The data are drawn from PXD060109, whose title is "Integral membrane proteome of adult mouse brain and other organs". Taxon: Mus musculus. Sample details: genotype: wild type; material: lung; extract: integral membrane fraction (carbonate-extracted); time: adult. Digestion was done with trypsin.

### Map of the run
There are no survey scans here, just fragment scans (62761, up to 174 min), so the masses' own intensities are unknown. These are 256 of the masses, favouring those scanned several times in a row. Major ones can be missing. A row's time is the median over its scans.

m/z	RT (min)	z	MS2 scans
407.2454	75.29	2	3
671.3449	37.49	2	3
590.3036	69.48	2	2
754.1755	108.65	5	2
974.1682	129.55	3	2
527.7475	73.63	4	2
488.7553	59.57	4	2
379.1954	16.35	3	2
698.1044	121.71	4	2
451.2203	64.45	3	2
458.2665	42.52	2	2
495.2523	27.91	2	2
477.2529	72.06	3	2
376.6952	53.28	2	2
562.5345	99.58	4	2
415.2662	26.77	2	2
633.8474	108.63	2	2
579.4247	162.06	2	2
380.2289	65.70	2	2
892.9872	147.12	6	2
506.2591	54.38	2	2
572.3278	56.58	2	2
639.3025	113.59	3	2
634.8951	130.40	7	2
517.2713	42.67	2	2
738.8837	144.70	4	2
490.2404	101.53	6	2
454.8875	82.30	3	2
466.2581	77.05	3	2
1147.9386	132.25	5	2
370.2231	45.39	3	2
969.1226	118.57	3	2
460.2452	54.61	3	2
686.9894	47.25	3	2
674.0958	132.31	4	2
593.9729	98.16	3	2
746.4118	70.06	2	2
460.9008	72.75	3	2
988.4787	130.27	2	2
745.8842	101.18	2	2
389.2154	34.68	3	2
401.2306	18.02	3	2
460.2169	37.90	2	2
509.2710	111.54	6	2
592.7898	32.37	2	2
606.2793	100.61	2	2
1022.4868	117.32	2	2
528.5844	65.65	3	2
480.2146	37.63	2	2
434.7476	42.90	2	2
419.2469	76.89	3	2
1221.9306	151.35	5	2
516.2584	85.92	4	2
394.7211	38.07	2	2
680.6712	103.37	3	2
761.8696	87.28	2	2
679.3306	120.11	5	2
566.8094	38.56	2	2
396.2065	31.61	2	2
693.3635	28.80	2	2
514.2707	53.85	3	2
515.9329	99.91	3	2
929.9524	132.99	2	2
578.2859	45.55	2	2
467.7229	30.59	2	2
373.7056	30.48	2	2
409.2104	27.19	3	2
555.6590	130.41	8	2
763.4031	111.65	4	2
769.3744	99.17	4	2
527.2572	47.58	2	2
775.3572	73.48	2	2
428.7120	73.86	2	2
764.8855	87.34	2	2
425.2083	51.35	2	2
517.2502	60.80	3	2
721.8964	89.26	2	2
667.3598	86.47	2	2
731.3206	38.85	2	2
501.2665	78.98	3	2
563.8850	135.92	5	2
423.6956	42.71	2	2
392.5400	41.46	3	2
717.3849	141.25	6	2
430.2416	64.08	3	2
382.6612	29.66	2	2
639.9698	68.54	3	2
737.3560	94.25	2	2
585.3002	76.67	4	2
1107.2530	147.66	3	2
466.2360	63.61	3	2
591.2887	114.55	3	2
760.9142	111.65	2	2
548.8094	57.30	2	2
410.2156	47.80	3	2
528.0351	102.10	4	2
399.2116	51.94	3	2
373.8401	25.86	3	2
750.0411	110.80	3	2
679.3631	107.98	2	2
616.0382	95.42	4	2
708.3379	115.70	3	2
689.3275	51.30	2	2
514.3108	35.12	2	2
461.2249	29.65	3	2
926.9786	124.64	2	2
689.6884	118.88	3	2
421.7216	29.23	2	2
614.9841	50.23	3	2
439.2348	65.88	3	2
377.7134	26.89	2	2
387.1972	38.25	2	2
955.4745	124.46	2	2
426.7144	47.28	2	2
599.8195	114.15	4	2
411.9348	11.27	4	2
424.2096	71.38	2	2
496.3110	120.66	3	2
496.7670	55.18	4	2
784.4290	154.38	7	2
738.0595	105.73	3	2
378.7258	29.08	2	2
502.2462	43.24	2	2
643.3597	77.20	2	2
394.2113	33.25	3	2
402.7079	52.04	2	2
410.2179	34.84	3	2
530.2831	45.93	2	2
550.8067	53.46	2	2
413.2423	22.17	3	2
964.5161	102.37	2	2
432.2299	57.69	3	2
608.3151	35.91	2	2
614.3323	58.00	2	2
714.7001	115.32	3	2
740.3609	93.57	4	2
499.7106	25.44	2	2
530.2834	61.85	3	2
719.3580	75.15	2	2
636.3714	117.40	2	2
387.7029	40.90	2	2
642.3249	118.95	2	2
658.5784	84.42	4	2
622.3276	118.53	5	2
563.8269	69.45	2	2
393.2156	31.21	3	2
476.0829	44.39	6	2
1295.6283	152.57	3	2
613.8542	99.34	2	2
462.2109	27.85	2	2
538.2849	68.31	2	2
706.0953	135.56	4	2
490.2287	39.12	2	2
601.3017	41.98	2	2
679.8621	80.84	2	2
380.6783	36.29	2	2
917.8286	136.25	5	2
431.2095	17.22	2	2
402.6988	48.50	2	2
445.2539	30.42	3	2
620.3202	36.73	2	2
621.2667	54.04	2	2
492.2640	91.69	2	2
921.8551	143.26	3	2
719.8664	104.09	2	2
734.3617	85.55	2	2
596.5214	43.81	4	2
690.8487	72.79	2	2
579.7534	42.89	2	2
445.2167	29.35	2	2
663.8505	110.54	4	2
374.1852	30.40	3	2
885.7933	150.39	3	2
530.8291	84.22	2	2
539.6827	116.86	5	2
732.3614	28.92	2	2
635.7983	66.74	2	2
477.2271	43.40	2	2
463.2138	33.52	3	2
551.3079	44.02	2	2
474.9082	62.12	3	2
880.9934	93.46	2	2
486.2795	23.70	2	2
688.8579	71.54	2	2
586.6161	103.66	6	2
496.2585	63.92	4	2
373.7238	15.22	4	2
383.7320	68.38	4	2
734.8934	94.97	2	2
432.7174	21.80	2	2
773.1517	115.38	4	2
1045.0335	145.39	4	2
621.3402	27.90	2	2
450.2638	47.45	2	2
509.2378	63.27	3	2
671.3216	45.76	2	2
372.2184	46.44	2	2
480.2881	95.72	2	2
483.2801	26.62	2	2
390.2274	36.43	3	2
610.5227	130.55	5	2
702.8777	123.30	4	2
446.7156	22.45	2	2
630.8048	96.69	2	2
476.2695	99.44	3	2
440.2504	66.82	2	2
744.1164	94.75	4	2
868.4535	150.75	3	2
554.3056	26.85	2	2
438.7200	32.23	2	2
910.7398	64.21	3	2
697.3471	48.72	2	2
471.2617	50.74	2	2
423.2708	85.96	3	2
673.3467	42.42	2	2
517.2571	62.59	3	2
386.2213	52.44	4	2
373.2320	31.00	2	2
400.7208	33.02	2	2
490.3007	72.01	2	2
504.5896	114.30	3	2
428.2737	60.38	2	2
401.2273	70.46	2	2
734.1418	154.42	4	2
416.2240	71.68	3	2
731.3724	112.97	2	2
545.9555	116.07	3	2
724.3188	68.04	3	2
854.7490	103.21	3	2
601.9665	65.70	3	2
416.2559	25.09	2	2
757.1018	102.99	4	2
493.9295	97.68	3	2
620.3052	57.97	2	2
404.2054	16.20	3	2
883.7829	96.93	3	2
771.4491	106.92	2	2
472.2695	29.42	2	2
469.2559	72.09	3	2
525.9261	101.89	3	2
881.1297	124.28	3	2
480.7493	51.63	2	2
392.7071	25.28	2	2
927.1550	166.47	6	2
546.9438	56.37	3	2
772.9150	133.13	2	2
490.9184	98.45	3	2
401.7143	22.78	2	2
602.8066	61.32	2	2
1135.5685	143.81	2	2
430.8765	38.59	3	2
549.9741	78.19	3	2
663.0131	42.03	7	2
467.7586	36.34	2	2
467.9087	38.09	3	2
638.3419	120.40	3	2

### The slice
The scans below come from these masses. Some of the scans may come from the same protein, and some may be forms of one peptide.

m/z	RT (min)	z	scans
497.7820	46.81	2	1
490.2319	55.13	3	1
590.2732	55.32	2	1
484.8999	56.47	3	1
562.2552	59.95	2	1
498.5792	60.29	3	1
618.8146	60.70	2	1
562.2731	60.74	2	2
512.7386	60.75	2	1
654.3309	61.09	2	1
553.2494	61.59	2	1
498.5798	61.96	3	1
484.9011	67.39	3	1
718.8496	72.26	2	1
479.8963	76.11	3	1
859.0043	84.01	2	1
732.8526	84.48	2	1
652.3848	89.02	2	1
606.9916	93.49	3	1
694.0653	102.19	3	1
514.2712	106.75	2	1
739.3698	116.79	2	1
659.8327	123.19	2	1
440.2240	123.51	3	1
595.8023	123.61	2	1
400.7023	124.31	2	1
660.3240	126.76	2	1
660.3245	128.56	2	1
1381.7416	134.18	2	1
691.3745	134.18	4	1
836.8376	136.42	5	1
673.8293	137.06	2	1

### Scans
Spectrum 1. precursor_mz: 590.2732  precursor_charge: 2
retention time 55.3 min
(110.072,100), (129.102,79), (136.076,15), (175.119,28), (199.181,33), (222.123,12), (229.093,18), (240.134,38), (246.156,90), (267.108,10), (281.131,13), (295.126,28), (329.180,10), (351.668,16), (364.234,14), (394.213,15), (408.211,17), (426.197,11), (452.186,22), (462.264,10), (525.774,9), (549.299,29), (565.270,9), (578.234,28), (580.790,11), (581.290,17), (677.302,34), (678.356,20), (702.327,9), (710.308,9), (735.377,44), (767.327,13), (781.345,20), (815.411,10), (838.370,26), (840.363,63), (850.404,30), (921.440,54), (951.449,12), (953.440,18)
Best match: (+57.02)-GNGIAFSDGER (0.25); else GNGIAFSD(+57.02)GER (0.10); else GNGIAFSDGE(+57.02)R (0.05); else other (0.60)
Assignments for the first candidate:
mz,ion
175.119,y1
229.093,b2
710.308,y6
781.345,y7
951.449,y9

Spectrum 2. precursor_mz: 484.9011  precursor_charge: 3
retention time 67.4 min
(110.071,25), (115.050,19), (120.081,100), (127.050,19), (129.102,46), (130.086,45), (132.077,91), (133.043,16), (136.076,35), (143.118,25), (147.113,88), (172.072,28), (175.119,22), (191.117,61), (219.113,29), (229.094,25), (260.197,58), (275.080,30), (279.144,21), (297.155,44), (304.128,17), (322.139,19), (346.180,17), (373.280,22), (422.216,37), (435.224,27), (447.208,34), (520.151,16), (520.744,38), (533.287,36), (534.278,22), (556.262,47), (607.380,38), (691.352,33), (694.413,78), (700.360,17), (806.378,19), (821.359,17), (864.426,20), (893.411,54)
Best match: GNGIAFSDGERW(+15.99)K (0.70); else other (0.30)
Assignments:
mz,ion
120.081,Imm-F
129.102,y1-H2O
130.086,y1-NH3
147.113,y1
172.072,b2
229.094,b3
346.180,y5++
447.208,y7++
520.744,y8++
556.262,y9++
691.352,y5
806.378,y6
893.411,y7

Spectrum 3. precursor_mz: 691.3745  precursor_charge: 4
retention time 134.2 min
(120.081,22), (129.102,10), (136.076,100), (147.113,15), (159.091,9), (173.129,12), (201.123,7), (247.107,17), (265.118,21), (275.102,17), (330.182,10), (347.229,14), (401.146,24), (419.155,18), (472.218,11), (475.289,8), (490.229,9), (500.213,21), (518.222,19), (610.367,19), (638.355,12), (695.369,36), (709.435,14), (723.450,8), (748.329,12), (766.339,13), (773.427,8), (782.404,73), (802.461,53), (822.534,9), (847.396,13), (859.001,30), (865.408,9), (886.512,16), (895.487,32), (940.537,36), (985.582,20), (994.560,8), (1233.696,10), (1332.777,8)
Best match: EYGSVFTVYLGSRPVIVLSGYQTVK (0.90)
Assignments:
mz,ion
120.081,Imm-F
129.102,y1-H2O
136.076,Imm-Y
147.113,y1
173.129,internal TV-CO
201.123,internal TV
265.118,a2
275.102,b2-H2O
347.229,y3
419.155,b4-H2O
475.289,y4
518.222,b5-H2O
638.355,y5
695.369,y6
766.339,b7-H2O
782.404,y7
802.461,y15++
859.001,y16++
865.408,b8-H2O
895.487,y8
940.537,y17++
994.560,y9

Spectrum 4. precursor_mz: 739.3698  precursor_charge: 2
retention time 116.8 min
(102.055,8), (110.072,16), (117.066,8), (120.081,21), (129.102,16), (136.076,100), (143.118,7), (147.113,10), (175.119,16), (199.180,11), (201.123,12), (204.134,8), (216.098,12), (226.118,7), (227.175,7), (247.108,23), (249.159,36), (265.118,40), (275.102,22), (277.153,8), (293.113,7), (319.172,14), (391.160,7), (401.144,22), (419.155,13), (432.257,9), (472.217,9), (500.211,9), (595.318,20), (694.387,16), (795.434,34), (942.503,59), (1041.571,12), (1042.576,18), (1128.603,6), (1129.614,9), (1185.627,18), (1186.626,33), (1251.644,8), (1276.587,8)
Best match: EYGSVFTVYLGSR (0.99)
Assignments:
mz,ion
102.055,a1
120.081,Imm-F
136.076,Imm-Y
175.119,y1
201.123,internal TV
249.159,internal YL-CO
265.118,a2
275.102,b2-H2O
277.153,internal YL
293.113,b2
319.172,y3
419.155,b4-H2O
432.257,y4
595.318,y5
694.387,y6
795.434,y7
942.503,y8
1041.571,y9
1128.603,y10
1185.627,y11

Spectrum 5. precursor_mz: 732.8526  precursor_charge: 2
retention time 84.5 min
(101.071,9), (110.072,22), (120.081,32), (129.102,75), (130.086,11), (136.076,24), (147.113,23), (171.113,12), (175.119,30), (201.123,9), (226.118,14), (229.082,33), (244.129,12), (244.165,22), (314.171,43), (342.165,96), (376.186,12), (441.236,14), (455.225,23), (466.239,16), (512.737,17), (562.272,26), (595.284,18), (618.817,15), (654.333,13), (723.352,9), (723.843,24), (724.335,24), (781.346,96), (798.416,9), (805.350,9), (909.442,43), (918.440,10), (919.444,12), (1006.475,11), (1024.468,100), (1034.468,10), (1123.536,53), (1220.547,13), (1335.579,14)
Best match: (+27.99)-EALVDKGEEFSGR (0.90)
Assignments:
mz,ion
120.081,Imm-F
175.119,y1
229.082,b2
244.129,internal DK
314.171,a3
342.165,b3
441.236,b4
455.225,y8++
466.239,y4
512.737,y9++
562.272,y10++
595.284,y5
618.817,y11++
654.333,y12++
723.843,precursor-H2O++
781.346,y7
909.442,y8
1024.468,y9
1123.536,y10

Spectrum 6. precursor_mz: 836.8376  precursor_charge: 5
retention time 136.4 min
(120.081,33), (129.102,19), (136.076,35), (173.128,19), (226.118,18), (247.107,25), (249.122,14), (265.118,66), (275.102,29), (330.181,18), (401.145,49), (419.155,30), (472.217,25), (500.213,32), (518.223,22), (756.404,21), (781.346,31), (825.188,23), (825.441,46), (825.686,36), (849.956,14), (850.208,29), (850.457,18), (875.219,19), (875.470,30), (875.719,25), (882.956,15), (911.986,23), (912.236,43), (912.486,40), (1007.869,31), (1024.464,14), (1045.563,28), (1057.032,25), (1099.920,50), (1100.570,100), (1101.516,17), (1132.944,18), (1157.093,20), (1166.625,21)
Best match: EYGSVFTVYLGSRPVIVLSGYQTVKEALVDKGEEFSGR (0.90)
Assignments:
mz,ion
120.081,Imm-F
136.076,Imm-Y
249.122,internal FT
265.118,a2
275.102,b2-H2O
419.155,b4-H2O
518.223,b5-H2O
781.346,y7
875.470,y24+++
882.956,y16++
1007.869,y28+++
1024.464,y9
1045.563,y29+++
1057.032,y19++
1099.920,y30+++
1132.944,y31+++
1157.093,y21++
1166.625,y32+++

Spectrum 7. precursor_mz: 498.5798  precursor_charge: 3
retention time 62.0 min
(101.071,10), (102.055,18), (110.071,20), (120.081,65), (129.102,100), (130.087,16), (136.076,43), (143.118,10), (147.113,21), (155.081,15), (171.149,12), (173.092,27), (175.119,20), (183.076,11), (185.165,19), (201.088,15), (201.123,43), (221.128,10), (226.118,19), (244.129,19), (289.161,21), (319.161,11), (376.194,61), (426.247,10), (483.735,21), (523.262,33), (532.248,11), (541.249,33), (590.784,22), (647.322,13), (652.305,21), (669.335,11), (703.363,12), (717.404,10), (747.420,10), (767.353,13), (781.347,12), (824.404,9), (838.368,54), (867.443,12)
Best match: not identified

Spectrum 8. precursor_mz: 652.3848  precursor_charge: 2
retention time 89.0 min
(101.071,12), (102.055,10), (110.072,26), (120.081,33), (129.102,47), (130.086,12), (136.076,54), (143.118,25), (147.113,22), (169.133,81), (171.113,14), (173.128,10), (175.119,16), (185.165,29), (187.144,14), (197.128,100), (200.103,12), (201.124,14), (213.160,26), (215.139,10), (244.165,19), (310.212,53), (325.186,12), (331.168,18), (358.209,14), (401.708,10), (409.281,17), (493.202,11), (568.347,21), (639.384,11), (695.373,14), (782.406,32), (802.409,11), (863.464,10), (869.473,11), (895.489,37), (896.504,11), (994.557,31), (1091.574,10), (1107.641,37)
Compared with scan 3, this peptide measures about 1458.71 Da lighter. The peaks in common include that scan's y1, y6, y7, y8 and y9.
Best match: PVIVLSGYQTVK (0.99)
Assignments:
mz,ion
101.071,Imm-Q
129.102,y1-H2O
130.086,y1-NH3
136.076,Imm-Y
147.113,y1
169.133,a2
173.128,internal LS-CO
185.165,internal VI-CO
197.128,b2
201.124,internal LS
213.160,internal VI
310.212,b3
409.281,b4
695.373,y6
782.406,y7
895.489,y8
994.557,y9
1107.641,y10

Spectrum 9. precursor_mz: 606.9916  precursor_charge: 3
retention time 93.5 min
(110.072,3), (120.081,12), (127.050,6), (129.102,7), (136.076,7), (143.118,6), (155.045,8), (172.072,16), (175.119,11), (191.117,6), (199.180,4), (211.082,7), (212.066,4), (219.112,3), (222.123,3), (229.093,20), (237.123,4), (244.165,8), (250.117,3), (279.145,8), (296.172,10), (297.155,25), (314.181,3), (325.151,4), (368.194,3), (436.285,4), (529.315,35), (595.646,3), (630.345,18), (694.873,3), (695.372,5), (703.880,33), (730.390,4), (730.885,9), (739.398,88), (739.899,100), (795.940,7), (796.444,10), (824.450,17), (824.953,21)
Best match: GNGIAFSDGERWKILR (0.99)
Assignments:
mz,ion
120.081,Imm-F
155.045,b2-NH3
172.072,b2
175.119,y1
191.117,internal AF-CO
211.082,b3-H2O
212.066,b3-NH3
219.112,internal AF
229.093,b3
325.151,b4-NH3
436.285,y6++
529.315,y8++
630.345,y10++
694.873,y11-H2O++
695.372,y11-NH3++
703.880,y11++
730.390,y12-H2O++
730.885,y12-NH3++
739.398,y12++
739.899,y12++ M+1
795.940,y13++
796.444,y13++ M+1
824.450,y14++
824.953,y14++ M+1

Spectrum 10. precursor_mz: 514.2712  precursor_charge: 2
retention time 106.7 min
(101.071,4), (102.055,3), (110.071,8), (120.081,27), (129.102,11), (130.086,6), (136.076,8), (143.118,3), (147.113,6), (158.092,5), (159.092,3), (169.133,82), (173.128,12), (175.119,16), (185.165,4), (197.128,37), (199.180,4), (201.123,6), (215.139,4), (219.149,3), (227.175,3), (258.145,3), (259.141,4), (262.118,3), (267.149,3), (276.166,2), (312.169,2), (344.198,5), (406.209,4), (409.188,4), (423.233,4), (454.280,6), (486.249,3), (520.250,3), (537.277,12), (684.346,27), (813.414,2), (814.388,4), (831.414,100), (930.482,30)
Best match: PVFFNFTR (0.99)
Assignments:
mz,ion
120.081,Imm-F
158.092,y1-NH3
169.133,a2
175.119,y1
197.128,b2
259.141,y2-NH3
262.118,internal FN
276.166,y2
344.198,b3
406.209,y3-NH3
409.188,internal FFN
423.233,y3
520.250,y4-NH3
537.277,y4
684.346,y5
814.388,y6-NH3
831.414,y6
930.482,y7

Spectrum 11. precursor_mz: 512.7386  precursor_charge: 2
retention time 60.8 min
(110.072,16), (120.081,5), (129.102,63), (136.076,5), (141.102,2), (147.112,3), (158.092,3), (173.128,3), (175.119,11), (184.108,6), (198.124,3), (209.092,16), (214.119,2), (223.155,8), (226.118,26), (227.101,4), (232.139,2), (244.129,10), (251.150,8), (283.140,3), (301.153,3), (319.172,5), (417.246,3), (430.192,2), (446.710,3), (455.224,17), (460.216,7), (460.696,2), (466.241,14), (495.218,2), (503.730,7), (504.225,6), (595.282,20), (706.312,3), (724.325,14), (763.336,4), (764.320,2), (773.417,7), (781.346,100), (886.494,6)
Compared with scan 5, the neutral mass is about 440.23 Da lighter. Shared peaks include that scan's y1, y4, y5, y7 and y8++.
Best match: DKGEEFSGR (0.99)
Assignments:
mz,ion
120.081,Imm-F
158.092,y1-NH3
175.119,y1
226.118,b2-H2O
227.101,b2-NH3
232.139,y2
244.129,b2
283.140,b3-H2O
301.153,b3
319.172,y3
430.192,b4
446.710,y8-NH3++
455.224,y8++
466.241,y4
503.730,precursor-H2O++
504.225,precursor-NH3++
595.282,y5
724.325,y6
763.336,y7-H2O
764.320,y7-NH3
781.346,y7

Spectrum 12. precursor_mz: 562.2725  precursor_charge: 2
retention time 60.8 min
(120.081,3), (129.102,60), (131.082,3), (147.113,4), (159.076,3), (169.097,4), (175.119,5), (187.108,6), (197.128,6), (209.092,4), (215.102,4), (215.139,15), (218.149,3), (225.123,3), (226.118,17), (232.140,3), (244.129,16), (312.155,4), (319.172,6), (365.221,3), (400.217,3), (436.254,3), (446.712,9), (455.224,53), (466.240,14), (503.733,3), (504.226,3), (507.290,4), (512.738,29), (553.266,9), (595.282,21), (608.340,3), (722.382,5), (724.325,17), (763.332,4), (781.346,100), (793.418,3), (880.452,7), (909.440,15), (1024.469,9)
Relative to scan 11, this peptide measures about 99.07 Da heavier. Shared peaks include scan 11's y1, y2, y3, y4, y5, y6, y7 and y8++. Moved by the same mass: scan 11's b3 to 400.217 (b4 here).
Best match: VDKGEEFSGR (0.99)
Assignments:
mz,ion
120.081,Imm-F
175.119,y1
187.108,a2
215.102,b2
232.140,y2
244.129,internal DK
319.172,y3
400.217,b4
455.224,y8++
466.240,y4
503.733,y9-H2O++
504.226,y9-NH3++
512.738,y9++
553.266,precursor-H2O++
595.282,y5
724.325,y6
763.332,y7-H2O
781.346,y7
909.440,y8
1024.469,y9

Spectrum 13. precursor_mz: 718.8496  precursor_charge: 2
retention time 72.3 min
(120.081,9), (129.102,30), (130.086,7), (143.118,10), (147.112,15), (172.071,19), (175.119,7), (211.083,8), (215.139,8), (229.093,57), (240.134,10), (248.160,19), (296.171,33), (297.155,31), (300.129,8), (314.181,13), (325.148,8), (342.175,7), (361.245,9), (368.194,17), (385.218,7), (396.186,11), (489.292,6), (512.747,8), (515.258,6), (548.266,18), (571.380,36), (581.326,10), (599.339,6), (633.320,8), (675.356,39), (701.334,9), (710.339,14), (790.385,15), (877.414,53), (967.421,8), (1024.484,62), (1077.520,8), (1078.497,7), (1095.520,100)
Compared with scan 9, the neutral mass is about 382.27 Da lighter. Shared peaks include scan 9's b2 and b3. Moved by the same mass, divided by the ion's charge: that scan's y11++ to 512.747 (y8++ here), y12++ to 548.266 (y9++ here), y14++ to 633.320 (y11++ here).
Best match: GNGIAFSDGERWK (0.99)
Assignments:
mz,ion
120.081,Imm-F
129.102,y1-H2O
130.086,y1-NH3
147.112,y1
172.071,b2
211.083,b3-H2O
229.093,b3
314.181,a4
325.148,b4-NH3
342.175,b4
396.186,b5-NH3
489.292,y3
512.747,y8++
548.266,y9++
633.320,y11++
675.356,y5
710.339,precursor-NH3++
790.385,y6
877.414,y7
1024.484,y8
1077.520,y9-H2O
1078.497,y9-NH3
1095.520,y9

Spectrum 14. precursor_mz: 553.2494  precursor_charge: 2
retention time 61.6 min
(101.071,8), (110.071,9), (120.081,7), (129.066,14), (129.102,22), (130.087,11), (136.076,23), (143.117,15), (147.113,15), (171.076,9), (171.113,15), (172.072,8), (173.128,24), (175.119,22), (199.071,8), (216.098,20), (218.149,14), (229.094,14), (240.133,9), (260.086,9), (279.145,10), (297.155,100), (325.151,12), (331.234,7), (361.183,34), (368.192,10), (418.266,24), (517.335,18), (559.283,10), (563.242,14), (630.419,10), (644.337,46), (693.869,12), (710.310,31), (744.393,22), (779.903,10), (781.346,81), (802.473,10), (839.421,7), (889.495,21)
Best match: none found

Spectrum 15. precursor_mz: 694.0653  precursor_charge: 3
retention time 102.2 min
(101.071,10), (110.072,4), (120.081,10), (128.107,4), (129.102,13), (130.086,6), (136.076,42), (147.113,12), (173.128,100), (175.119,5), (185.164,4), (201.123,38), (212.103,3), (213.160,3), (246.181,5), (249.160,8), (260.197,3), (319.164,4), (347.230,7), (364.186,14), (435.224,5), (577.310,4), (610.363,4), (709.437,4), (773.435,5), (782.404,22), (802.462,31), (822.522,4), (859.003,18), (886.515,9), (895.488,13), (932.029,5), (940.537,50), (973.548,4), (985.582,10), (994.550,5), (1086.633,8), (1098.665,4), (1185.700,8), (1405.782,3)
Relative to scan 3, this peptide measures about 682.29 Da lighter. Shared peaks include scan 3's y1, y3, y7, y8, y9, y15++, y16++ and y17++.
Best match: TVYLGSRPVIVLSGYQTVK (0.99)
Assignments:
mz,ion
101.071,Imm-Q
129.102,y1-H2O
130.086,y1-NH3
136.076,Imm-Y
147.113,y1
173.128,a2
185.164,internal VI-CO
201.123,b2
213.160,internal VI
246.181,y2
347.230,y3
364.186,b3
782.404,y7
802.462,y15++
859.003,y16++
895.488,y8
932.029,y17-NH3++
940.537,y17++
973.548,b9
994.550,y9
1086.633,b10
1185.700,b11

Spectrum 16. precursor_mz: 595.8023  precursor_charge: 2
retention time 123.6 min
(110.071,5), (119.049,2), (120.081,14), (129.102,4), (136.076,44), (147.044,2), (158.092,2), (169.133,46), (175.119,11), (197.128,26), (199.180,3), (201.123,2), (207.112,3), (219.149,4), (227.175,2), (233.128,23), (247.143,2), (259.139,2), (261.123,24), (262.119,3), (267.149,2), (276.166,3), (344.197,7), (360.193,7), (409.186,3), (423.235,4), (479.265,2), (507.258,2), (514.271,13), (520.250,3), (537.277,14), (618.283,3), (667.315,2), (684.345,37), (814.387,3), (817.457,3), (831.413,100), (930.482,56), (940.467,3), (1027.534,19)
Relative to scan 10, the neutral mass is about 163.06 Da heavier. The peaks in common include that scan's y1, y2, y3, y4, y5, y6 and y7. Shifted by that mass: that scan's b2 to 360.193 (b3 here), b3 to 507.258 (b4 here).
Best match: YPVFFNFTR (0.99)
Assignments:
mz,ion
120.081,Imm-F
136.076,Imm-Y
158.092,y1-NH3
169.133,internal PV-CO
175.119,y1
197.128,internal PV
219.149,internal VF-CO
233.128,a2
247.143,internal VF
259.139,y2-NH3
261.123,b2
262.119,internal FN
276.166,y2
344.197,internal PVF
360.193,b3
409.186,internal FFN
423.235,y3
479.265,a4
507.258,b4
514.271,y8++
520.250,y4-NH3
537.277,y4
667.315,y5-NH3
684.345,y5
814.387,y6-NH3
831.413,y6
930.482,y7
1027.534,y8

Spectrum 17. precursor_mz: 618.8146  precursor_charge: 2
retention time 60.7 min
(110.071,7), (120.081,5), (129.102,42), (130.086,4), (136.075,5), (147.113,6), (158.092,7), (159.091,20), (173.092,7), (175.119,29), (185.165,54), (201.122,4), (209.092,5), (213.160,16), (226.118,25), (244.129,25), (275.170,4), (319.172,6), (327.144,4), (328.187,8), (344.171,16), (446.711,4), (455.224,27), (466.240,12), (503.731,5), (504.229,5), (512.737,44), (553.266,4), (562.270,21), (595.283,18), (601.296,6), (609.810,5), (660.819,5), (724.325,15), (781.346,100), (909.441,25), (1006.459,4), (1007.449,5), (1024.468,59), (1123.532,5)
Compared with scan 12, this peptide measures about 113.08 Da heavier. The peaks in common include scan 12's y4, y5, y6, y7, y8, y8++, y9 and y9++. Shifted by that mass: that scan's b2 to 328.187 (b3 here).
Best match: LVDKGEEFSGR (0.99)
Assignments:
mz,ion
120.081,Imm-F
158.092,y1-NH3
175.119,y1
185.165,a2
213.160,b2
244.129,internal DK
319.172,y3
328.187,b3
446.711,y8-NH3++
455.224,y8++
466.240,y4
503.731,y9-H2O++
504.229,y9-NH3++
512.737,y9++
553.266,y10-H2O++
562.270,y10++
595.283,y5
609.810,precursor-H2O++
724.325,y6
781.346,y7
909.441,y8
1006.459,y9-H2O
1007.449,y9-NH3
1024.468,y9
1123.532,y10

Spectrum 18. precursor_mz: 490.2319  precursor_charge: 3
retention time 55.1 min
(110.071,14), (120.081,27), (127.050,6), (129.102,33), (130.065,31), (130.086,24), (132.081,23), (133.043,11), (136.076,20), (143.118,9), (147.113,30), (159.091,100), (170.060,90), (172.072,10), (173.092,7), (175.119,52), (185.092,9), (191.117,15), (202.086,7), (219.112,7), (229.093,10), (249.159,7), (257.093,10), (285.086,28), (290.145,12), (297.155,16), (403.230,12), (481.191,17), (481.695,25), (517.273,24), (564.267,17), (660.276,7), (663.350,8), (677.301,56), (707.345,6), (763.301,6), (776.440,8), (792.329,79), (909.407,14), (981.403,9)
Relative to scan 13, this peptide measures about 31.99 Da heavier. The peaks in common include scan 13's b2, b3 and y1. Shifted by that mass: that scan's y5 to 707.345, y7 to 909.407.
Best match: GNGIAFSDGERW(+31.99)K (0.70); else other (0.30)
Assignments:
mz,ion
120.081,Imm-F
129.102,y1-H2O
130.086,y1-NH3
147.113,y1
159.091,Imm-W
172.072,b2
229.093,b3
707.345,y5
909.407,y7

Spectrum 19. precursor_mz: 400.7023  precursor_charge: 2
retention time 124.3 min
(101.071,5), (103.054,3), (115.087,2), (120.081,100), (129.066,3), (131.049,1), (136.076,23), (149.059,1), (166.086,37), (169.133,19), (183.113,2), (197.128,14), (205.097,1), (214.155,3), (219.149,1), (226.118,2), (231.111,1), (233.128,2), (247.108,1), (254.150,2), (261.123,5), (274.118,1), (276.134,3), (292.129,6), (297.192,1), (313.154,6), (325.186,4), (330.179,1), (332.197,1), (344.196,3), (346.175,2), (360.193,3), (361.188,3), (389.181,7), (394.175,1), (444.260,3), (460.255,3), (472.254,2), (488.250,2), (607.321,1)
Best match: GAYPVFF (0.95)
Assignments:
mz,ion
101.071,a2
120.081,Imm-F
129.066,b2
136.076,Imm-Y
166.086,y1
169.133,internal PV-CO
197.128,internal PV
233.128,internal YP-CO
261.123,internal YP
274.118,b3-H2O
292.129,b3
313.154,y2
344.196,internal PVF
360.193,internal YPV
361.188,a4
389.181,b4
460.255,a5
488.250,b5

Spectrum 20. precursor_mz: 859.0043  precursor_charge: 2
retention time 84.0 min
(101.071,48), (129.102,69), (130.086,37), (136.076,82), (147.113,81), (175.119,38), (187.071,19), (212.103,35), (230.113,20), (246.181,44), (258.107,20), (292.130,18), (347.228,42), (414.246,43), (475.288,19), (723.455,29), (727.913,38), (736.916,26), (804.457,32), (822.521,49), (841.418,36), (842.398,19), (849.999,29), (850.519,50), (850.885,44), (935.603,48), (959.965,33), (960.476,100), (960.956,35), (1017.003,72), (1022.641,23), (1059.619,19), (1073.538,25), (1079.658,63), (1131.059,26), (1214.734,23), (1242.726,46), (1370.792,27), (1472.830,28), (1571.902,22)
Compared with scan 15, the neutral mass is about 363.18 Da lighter. Shared peaks include scan 15's y1, y2 and y3. Moved by the same mass: that scan's b10 to 723.455 (b7 here), b11 to 822.521 (b8 here).
Best match: LGSRPVIVLSGYQTVK (0.99)
Assignments:
mz,ion
101.071,Imm-Q
129.102,y1-H2O
130.086,y1-NH3
136.076,Imm-Y
147.113,y1
212.103,internal QT-H2O
230.113,internal QT
246.181,y2
292.130,internal YQ
347.228,y3
414.246,b4
475.288,y4
723.455,b7
822.521,b8
849.999,precursor-H2O++
935.603,b9
1022.641,b10
1079.658,b11
1214.734,a12
1242.726,b12
1370.792,b13

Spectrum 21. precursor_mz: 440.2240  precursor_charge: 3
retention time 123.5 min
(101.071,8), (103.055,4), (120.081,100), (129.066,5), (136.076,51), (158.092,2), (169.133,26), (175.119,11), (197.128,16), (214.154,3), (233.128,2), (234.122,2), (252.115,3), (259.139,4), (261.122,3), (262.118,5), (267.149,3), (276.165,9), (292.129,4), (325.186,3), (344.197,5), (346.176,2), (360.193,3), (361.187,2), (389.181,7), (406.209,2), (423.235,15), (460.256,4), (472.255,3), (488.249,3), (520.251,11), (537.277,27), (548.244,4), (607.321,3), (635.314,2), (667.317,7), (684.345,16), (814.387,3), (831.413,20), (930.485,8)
Against scan 16, this peptide measures about 128.06 Da heavier. Shared peaks include that scan's y1, y2, y3, y4, y5, y6 and y7. Shifted by that mass: that scan's b2 to 389.181 (b4 here), b3 to 488.249 (b5 here), b4 to 635.314 (b6 here).
Best match: GAYPVFFNFTR (0.99)
Assignments:
mz,ion
101.071,a2
120.081,Imm-F
129.066,b2
136.076,Imm-Y
158.092,y1-NH3
169.133,internal PV-CO
175.119,y1
197.128,internal PV
233.128,internal YP-CO
234.122,internal FN-CO
259.139,y2-NH3
261.122,internal YP
262.118,internal FN
276.165,y2
292.129,b3
344.197,internal PVF
360.193,internal YPV
361.187,a4
389.181,b4
406.209,y3-NH3
423.235,y3
460.256,a5
488.249,b5
520.251,y4-NH3
537.277,y4
607.321,a6
635.314,b6
667.317,y5-NH3
684.345,y5
814.387,y6-NH3
831.413,y6
930.485,y7

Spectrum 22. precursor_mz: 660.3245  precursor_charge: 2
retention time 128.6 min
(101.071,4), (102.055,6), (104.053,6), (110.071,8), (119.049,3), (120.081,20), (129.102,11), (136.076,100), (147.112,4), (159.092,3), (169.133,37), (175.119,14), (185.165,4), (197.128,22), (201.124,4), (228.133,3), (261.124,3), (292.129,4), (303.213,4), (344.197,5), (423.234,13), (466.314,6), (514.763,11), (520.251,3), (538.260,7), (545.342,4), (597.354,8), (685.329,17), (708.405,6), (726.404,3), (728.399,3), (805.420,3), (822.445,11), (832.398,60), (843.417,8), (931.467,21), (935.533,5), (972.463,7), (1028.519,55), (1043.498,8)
Relative to scan 21, this peptide measures about 0.98 Da heavier. Shared peaks include scan 21's b3, y1 and y3. Moved by the same mass: scan 21's y4 to 538.260, y5 to 685.329, y6 to 832.398, y7 to 931.467.
Best match: GAYPVFFN(+0.98)FTR (0.99)
Assignments:
mz,ion
101.071,a2
120.081,Imm-F
136.076,Imm-Y
169.133,internal PV-CO
175.119,y1
197.128,internal PV
261.124,internal YP
292.129,b3
344.197,internal PVF
423.234,y3
514.763,y8++
520.251,y4-H2O
538.260,y4
685.329,y5
832.398,y6
931.467,y7
1028.519,y8

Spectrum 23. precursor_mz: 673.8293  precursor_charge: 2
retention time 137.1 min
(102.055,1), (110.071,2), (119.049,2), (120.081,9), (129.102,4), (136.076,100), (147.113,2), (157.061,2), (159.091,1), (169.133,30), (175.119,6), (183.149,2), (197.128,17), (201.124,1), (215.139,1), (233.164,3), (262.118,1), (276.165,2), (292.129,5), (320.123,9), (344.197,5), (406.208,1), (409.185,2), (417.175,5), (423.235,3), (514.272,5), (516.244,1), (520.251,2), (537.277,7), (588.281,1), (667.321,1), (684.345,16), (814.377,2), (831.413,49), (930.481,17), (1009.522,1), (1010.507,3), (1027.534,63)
Compared with scan 21, this peptide measures about 27.99 Da heavier. The peaks in common include scan 21's y1, y2, y3, y4, y5, y6 and y7. Shifted by that mass: that scan's b2 to 157.061, b3 to 320.123, b4 to 417.175, b5 to 516.244.
Best match: (+27.99)-GAYPVFFNFTR (0.90)
Assignments:
mz,ion
120.081,Imm-F
136.076,Imm-Y
157.061,b2
169.133,internal PV-CO
175.119,y1
197.128,internal PV
262.118,internal FN
276.165,y2
292.129,a3
320.123,b3
344.197,internal PVF
406.208,y3-NH3
409.185,internal FFN
417.175,b4
423.235,y3
514.272,y8++
516.244,b5
520.251,y4-NH3
537.277,y4
667.321,y5-NH3
684.345,y5
831.413,y6
930.481,y7
1009.522,y8-H2O
1010.507,y8-NH3
1027.534,y8

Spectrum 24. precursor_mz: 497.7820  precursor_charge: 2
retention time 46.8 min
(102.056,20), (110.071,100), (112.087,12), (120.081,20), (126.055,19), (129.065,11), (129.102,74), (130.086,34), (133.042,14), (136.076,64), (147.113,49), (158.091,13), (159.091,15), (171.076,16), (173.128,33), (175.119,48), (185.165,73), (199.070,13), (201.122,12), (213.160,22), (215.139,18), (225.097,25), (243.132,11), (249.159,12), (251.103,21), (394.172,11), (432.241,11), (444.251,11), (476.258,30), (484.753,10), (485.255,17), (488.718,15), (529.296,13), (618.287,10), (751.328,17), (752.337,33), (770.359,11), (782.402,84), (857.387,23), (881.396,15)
Best match: VLSGYQTVK (0.90)
Assignments:
mz,ion
129.102,y1-H2O
130.086,y1-NH3
136.076,Imm-Y
147.113,y1
185.165,a2
213.160,b2
782.402,y7

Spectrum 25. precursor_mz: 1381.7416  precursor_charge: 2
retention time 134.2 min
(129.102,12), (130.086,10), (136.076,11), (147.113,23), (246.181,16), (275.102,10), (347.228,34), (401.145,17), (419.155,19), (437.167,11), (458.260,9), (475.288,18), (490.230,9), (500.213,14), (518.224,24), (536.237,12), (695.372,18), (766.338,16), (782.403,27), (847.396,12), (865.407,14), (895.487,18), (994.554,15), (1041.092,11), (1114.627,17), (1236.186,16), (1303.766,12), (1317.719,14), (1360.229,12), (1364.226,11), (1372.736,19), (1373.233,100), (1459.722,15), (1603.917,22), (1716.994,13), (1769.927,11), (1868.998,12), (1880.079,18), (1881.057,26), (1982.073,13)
Same neutral mass as scan 3, at another charge and at about the same time. The peaks in common include that scan's y1, y3, y4, y6, y7, y8 and y9.
Best match: EYGSVFTVYLGSRPVIVLSGYQTVK (0.99)
Assignments:
mz,ion
129.102,y1-H2O
130.086,y1-NH3
136.076,Imm-Y
147.113,y1
246.181,y2
275.102,b2-H2O
347.228,y3
419.155,b4-H2O
437.167,b4
458.260,y4-NH3
475.288,y4
518.224,b5-H2O
536.237,b5
695.372,y6
766.338,b7-H2O
782.403,y7
865.407,b8-H2O
895.487,y8
994.554,y9
1303.766,y12
1372.736,precursor-H2O++
1373.233,precursor-NH3++
1459.722,b13
1603.917,y15
1716.994,y16
1880.079,y17

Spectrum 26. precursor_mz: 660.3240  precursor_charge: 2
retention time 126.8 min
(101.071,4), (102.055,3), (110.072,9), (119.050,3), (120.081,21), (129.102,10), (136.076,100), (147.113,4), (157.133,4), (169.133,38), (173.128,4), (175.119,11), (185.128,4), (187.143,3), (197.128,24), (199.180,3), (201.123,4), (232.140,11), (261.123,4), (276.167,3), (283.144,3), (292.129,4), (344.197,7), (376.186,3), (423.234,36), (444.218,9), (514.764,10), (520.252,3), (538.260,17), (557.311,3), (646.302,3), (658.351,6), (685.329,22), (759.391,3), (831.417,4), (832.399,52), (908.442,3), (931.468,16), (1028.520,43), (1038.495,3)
Same precursor as scan 22, but 2 min earlier. Recurring here: scan 22's y1, y3, y4, y5, y6, y7, y8 and y8++.
Best match: GAYPVFFN(+0.98)FTR (0.99)
Assignments:
mz,ion
101.071,a2
120.081,Imm-F
136.076,Imm-Y
169.133,internal PV-CO
175.119,y1
197.128,internal PV
261.123,internal YP
276.167,y2
292.129,b3
344.197,internal PVF
423.234,y3
514.764,y8++
520.252,y4-H2O
538.260,y4
685.329,y5
832.399,y6
931.468,y7
1028.520,y8

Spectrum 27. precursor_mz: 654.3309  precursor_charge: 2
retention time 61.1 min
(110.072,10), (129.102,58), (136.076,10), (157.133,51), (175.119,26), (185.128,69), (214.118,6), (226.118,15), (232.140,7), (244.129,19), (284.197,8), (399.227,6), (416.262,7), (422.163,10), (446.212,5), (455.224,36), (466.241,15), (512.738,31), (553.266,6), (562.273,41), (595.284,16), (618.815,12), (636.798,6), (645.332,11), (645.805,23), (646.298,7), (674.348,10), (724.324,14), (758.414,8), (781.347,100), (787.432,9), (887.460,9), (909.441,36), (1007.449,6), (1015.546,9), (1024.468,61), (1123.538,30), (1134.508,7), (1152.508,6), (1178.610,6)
Compared with scan 17, this peptide measures about 71.03 Da heavier. The peaks in common include that scan's y6, y7, y8, y8++, y9, y9++, y10 and y10++. Shifted by that mass: scan 17's b2 to 284.197 (b3 here), b3 to 399.227 (b4 here).
Best match: ALVDKGEEFSGR (0.99)
Assignments:
mz,ion
157.133,a2
175.119,y1
185.128,b2
232.140,y2
244.129,internal DK
284.197,b3
399.227,b4
455.224,y8++
466.241,y4
512.738,y9++
553.266,y10-H2O++
562.273,y10++
595.284,y5
618.815,y11++
645.332,precursor-H2O++
724.324,y6
781.347,y7
909.441,y8
1007.449,y9-NH3
1024.468,y9
1123.538,y10

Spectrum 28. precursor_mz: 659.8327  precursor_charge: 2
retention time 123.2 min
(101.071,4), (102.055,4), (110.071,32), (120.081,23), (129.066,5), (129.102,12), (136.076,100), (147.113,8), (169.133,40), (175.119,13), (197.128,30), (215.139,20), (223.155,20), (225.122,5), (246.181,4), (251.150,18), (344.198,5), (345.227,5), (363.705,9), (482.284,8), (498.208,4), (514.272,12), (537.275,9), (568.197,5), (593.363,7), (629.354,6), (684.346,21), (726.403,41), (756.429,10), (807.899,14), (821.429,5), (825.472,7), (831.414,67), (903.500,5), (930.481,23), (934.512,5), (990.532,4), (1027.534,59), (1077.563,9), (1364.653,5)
Same neutral mass as scan 21, in a different charge state and at about the same time. Shared peaks include scan 21's b2, y1, y4, y5, y6 and y7.
Best match: GAYPVFFNFTR (0.99)
Assignments:
mz,ion
101.071,a2
120.081,Imm-F
129.066,b2
136.076,Imm-Y
169.133,internal PV-CO
175.119,y1
197.128,internal PV
344.198,internal PVF
514.272,y8++
537.275,y4
684.346,y5
831.414,y6
930.481,y7
1027.534,y8
Probable second peptide in the scan: HISC(+57.02)PLLILHAEDDPVVPFHLGR [z=4] - b2 251.150, y3 345.227, y4 482.284, y5 629.354, y6 726.403, b7 821.429, y7 825.472, b8 934.512

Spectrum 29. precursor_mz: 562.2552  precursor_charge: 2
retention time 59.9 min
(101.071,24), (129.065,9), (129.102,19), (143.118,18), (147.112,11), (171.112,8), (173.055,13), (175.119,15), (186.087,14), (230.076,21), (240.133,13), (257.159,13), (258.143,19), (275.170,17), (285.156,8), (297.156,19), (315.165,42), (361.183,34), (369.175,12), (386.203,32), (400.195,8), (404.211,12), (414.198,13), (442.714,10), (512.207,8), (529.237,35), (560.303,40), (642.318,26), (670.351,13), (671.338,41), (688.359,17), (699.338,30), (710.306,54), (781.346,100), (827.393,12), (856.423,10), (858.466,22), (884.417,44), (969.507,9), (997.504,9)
Best match: GN(+0.98)GIAFSDGER (0.98)
Assignments:
mz,ion
173.055,b2
175.119,y1
230.076,b3
361.183,y3
386.203,a5
414.198,b5
710.306,y6
781.346,y7

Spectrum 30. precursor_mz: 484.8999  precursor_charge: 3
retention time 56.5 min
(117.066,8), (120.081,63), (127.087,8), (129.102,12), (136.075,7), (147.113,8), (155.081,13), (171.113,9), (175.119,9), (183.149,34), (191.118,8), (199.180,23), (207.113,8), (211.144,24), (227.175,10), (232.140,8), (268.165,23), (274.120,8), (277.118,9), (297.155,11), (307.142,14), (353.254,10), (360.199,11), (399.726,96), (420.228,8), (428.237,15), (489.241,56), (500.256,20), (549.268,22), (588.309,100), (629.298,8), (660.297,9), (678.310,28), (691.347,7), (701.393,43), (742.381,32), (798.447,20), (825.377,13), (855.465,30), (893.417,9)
Best match: GNGIAFSDGERW(+15.99)K (0.30); else other (0.70)
Assignments:
mz,ion
120.081,Imm-F
129.102,y1-H2O
147.113,y1
629.298,b7-H2O
691.347,y5
893.417,y7

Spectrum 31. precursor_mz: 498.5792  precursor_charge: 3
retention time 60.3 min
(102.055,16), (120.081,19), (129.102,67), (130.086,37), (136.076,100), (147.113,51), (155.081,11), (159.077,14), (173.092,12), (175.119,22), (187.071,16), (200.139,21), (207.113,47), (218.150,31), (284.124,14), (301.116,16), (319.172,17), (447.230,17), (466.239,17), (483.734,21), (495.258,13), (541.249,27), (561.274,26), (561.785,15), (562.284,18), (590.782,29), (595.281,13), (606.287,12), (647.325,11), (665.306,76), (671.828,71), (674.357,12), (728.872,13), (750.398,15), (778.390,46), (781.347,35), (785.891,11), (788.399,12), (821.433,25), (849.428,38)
Compared with scan 5, this peptide measures about 29.03 Da heavier. The peaks in common include scan 5's y1, y4, y5 and y7.
Best match: EALVDK(+57.02)GEEFSGR (0.70); else other (0.30)
Assignments:
mz,ion
102.055,a1
120.081,Imm-F
173.092,a2
175.119,y1
319.172,y3
466.239,y4
483.734,y8++
541.249,y9++
590.782,y10++
595.281,y5
647.325,y11++
781.347,y7

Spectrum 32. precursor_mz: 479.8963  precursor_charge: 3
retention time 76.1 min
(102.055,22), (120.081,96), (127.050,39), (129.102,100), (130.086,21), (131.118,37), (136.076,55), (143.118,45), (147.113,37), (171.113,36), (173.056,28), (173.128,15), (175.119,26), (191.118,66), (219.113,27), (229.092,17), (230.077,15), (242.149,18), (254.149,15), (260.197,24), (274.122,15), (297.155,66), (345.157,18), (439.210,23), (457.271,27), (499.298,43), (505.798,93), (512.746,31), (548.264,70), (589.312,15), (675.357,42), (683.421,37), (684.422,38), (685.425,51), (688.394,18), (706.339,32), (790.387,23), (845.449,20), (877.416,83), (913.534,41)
Against scan 13, the neutral mass is about 0.98 Da heavier. Shared peaks include that scan's y1, y5, y6, y7, y8++ and y9++. Moved by the same mass: scan 13's b2 to 173.056, b3 to 230.077.
Best match: GN(+0.98)GIAFSDGERWK (0.98)
Assignments:
mz,ion
102.055,Imm-E
120.081,Imm-F
129.102,y1-H2O
130.086,y1-NH3
147.113,y1
173.056,b2
230.077,b3
242.149,internal GIA
439.210,y7++
512.746,y8++
548.264,y9++
675.357,y5
790.387,y6
877.416,y7

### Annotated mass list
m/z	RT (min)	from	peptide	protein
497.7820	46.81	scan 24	VLSGYQTVK	Cyp2f2
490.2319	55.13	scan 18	GNGIAFSDGERW(+31.99)K (uncertain)	Cyp2f2, if the peptide is right
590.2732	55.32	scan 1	(+57.02)-GNGIAFSDGER (only a guess)	Cyp2f2, if the peptide is right
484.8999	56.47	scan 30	GNGIAFSDGERW(+15.99)K (only a guess)	Cyp2f2, if the peptide is right
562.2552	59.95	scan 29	GN(+0.98)GIAFSDGER	Cyp2f2
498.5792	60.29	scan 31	EALVDK(+57.02)GEEFSGR (uncertain)	Cyp2f2, if the peptide is right
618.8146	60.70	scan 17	LVDKGEEFSGR	Cyp2f2
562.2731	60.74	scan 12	VDKGEEFSGR	Cyp2f2
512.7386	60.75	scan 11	DKGEEFSGR	Cyp2f2
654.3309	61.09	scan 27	ALVDKGEEFSGR	Cyp2f2
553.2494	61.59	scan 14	unassigned	-
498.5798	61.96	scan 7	unassigned	-
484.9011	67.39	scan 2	GNGIAFSDGERW(+15.99)K (uncertain)	Cyp2f2, if the peptide is right
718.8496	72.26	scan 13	GNGIAFSDGERWK	Cyp2f2
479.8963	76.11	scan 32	GN(+0.98)GIAFSDGERWK	Cyp2f2
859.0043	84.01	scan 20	LGSRPVIVLSGYQTVK	Cyp2f2
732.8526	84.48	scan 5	(+27.99)-EALVDKGEEFSGR	Cyp2f2
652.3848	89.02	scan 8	PVIVLSGYQTVK	Cyp2f2
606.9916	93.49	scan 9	GNGIAFSDGERWKILR	Cyp2f2
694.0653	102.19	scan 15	TVYLGSRPVIVLSGYQTVK	Cyp2f2
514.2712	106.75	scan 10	PVFFNFTR	Cyp2f2
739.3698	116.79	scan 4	EYGSVFTVYLGSR	Cyp2f2
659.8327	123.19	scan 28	GAYPVFFNFTR	Cyp2f2
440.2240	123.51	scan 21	GAYPVFFNFTR	Cyp2f2
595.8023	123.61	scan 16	YPVFFNFTR	Cyp2f2
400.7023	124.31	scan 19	GAYPVFF	Cyp2f2
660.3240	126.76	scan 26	GAYPVFFN(+0.98)FTR	Cyp2f2
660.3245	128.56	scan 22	GAYPVFFN(+0.98)FTR	Cyp2f2
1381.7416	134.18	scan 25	EYGSVFTVYLGSRPVIVLSGYQTVK	Cyp2f2
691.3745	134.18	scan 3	EYGSVFTVYLGSRPVIVLSGYQTVK	Cyp2f2
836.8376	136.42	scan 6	EYGSVFTVYLGSRPVIVLSGYQTVKEALVDKGEEFSGR	Cyp2f2
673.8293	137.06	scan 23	(+27.99)-GAYPVFFNFTR	Cyp2f2

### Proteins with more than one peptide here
- Scans 3, 4, 5, 6, 8, 9, 10, 11, 12, 13, 15, 16, 17, 19, 20, 21, 22, 23, 24, 25, 26, 27, 28, 29 and 32: 19 peptides of Cytochrome P450 2F2 (Cyp2f2, P33267). These scans cover residues 61-125 of its 491 residues. Scans 1, 2, 18, 30 and 31 may belong here too.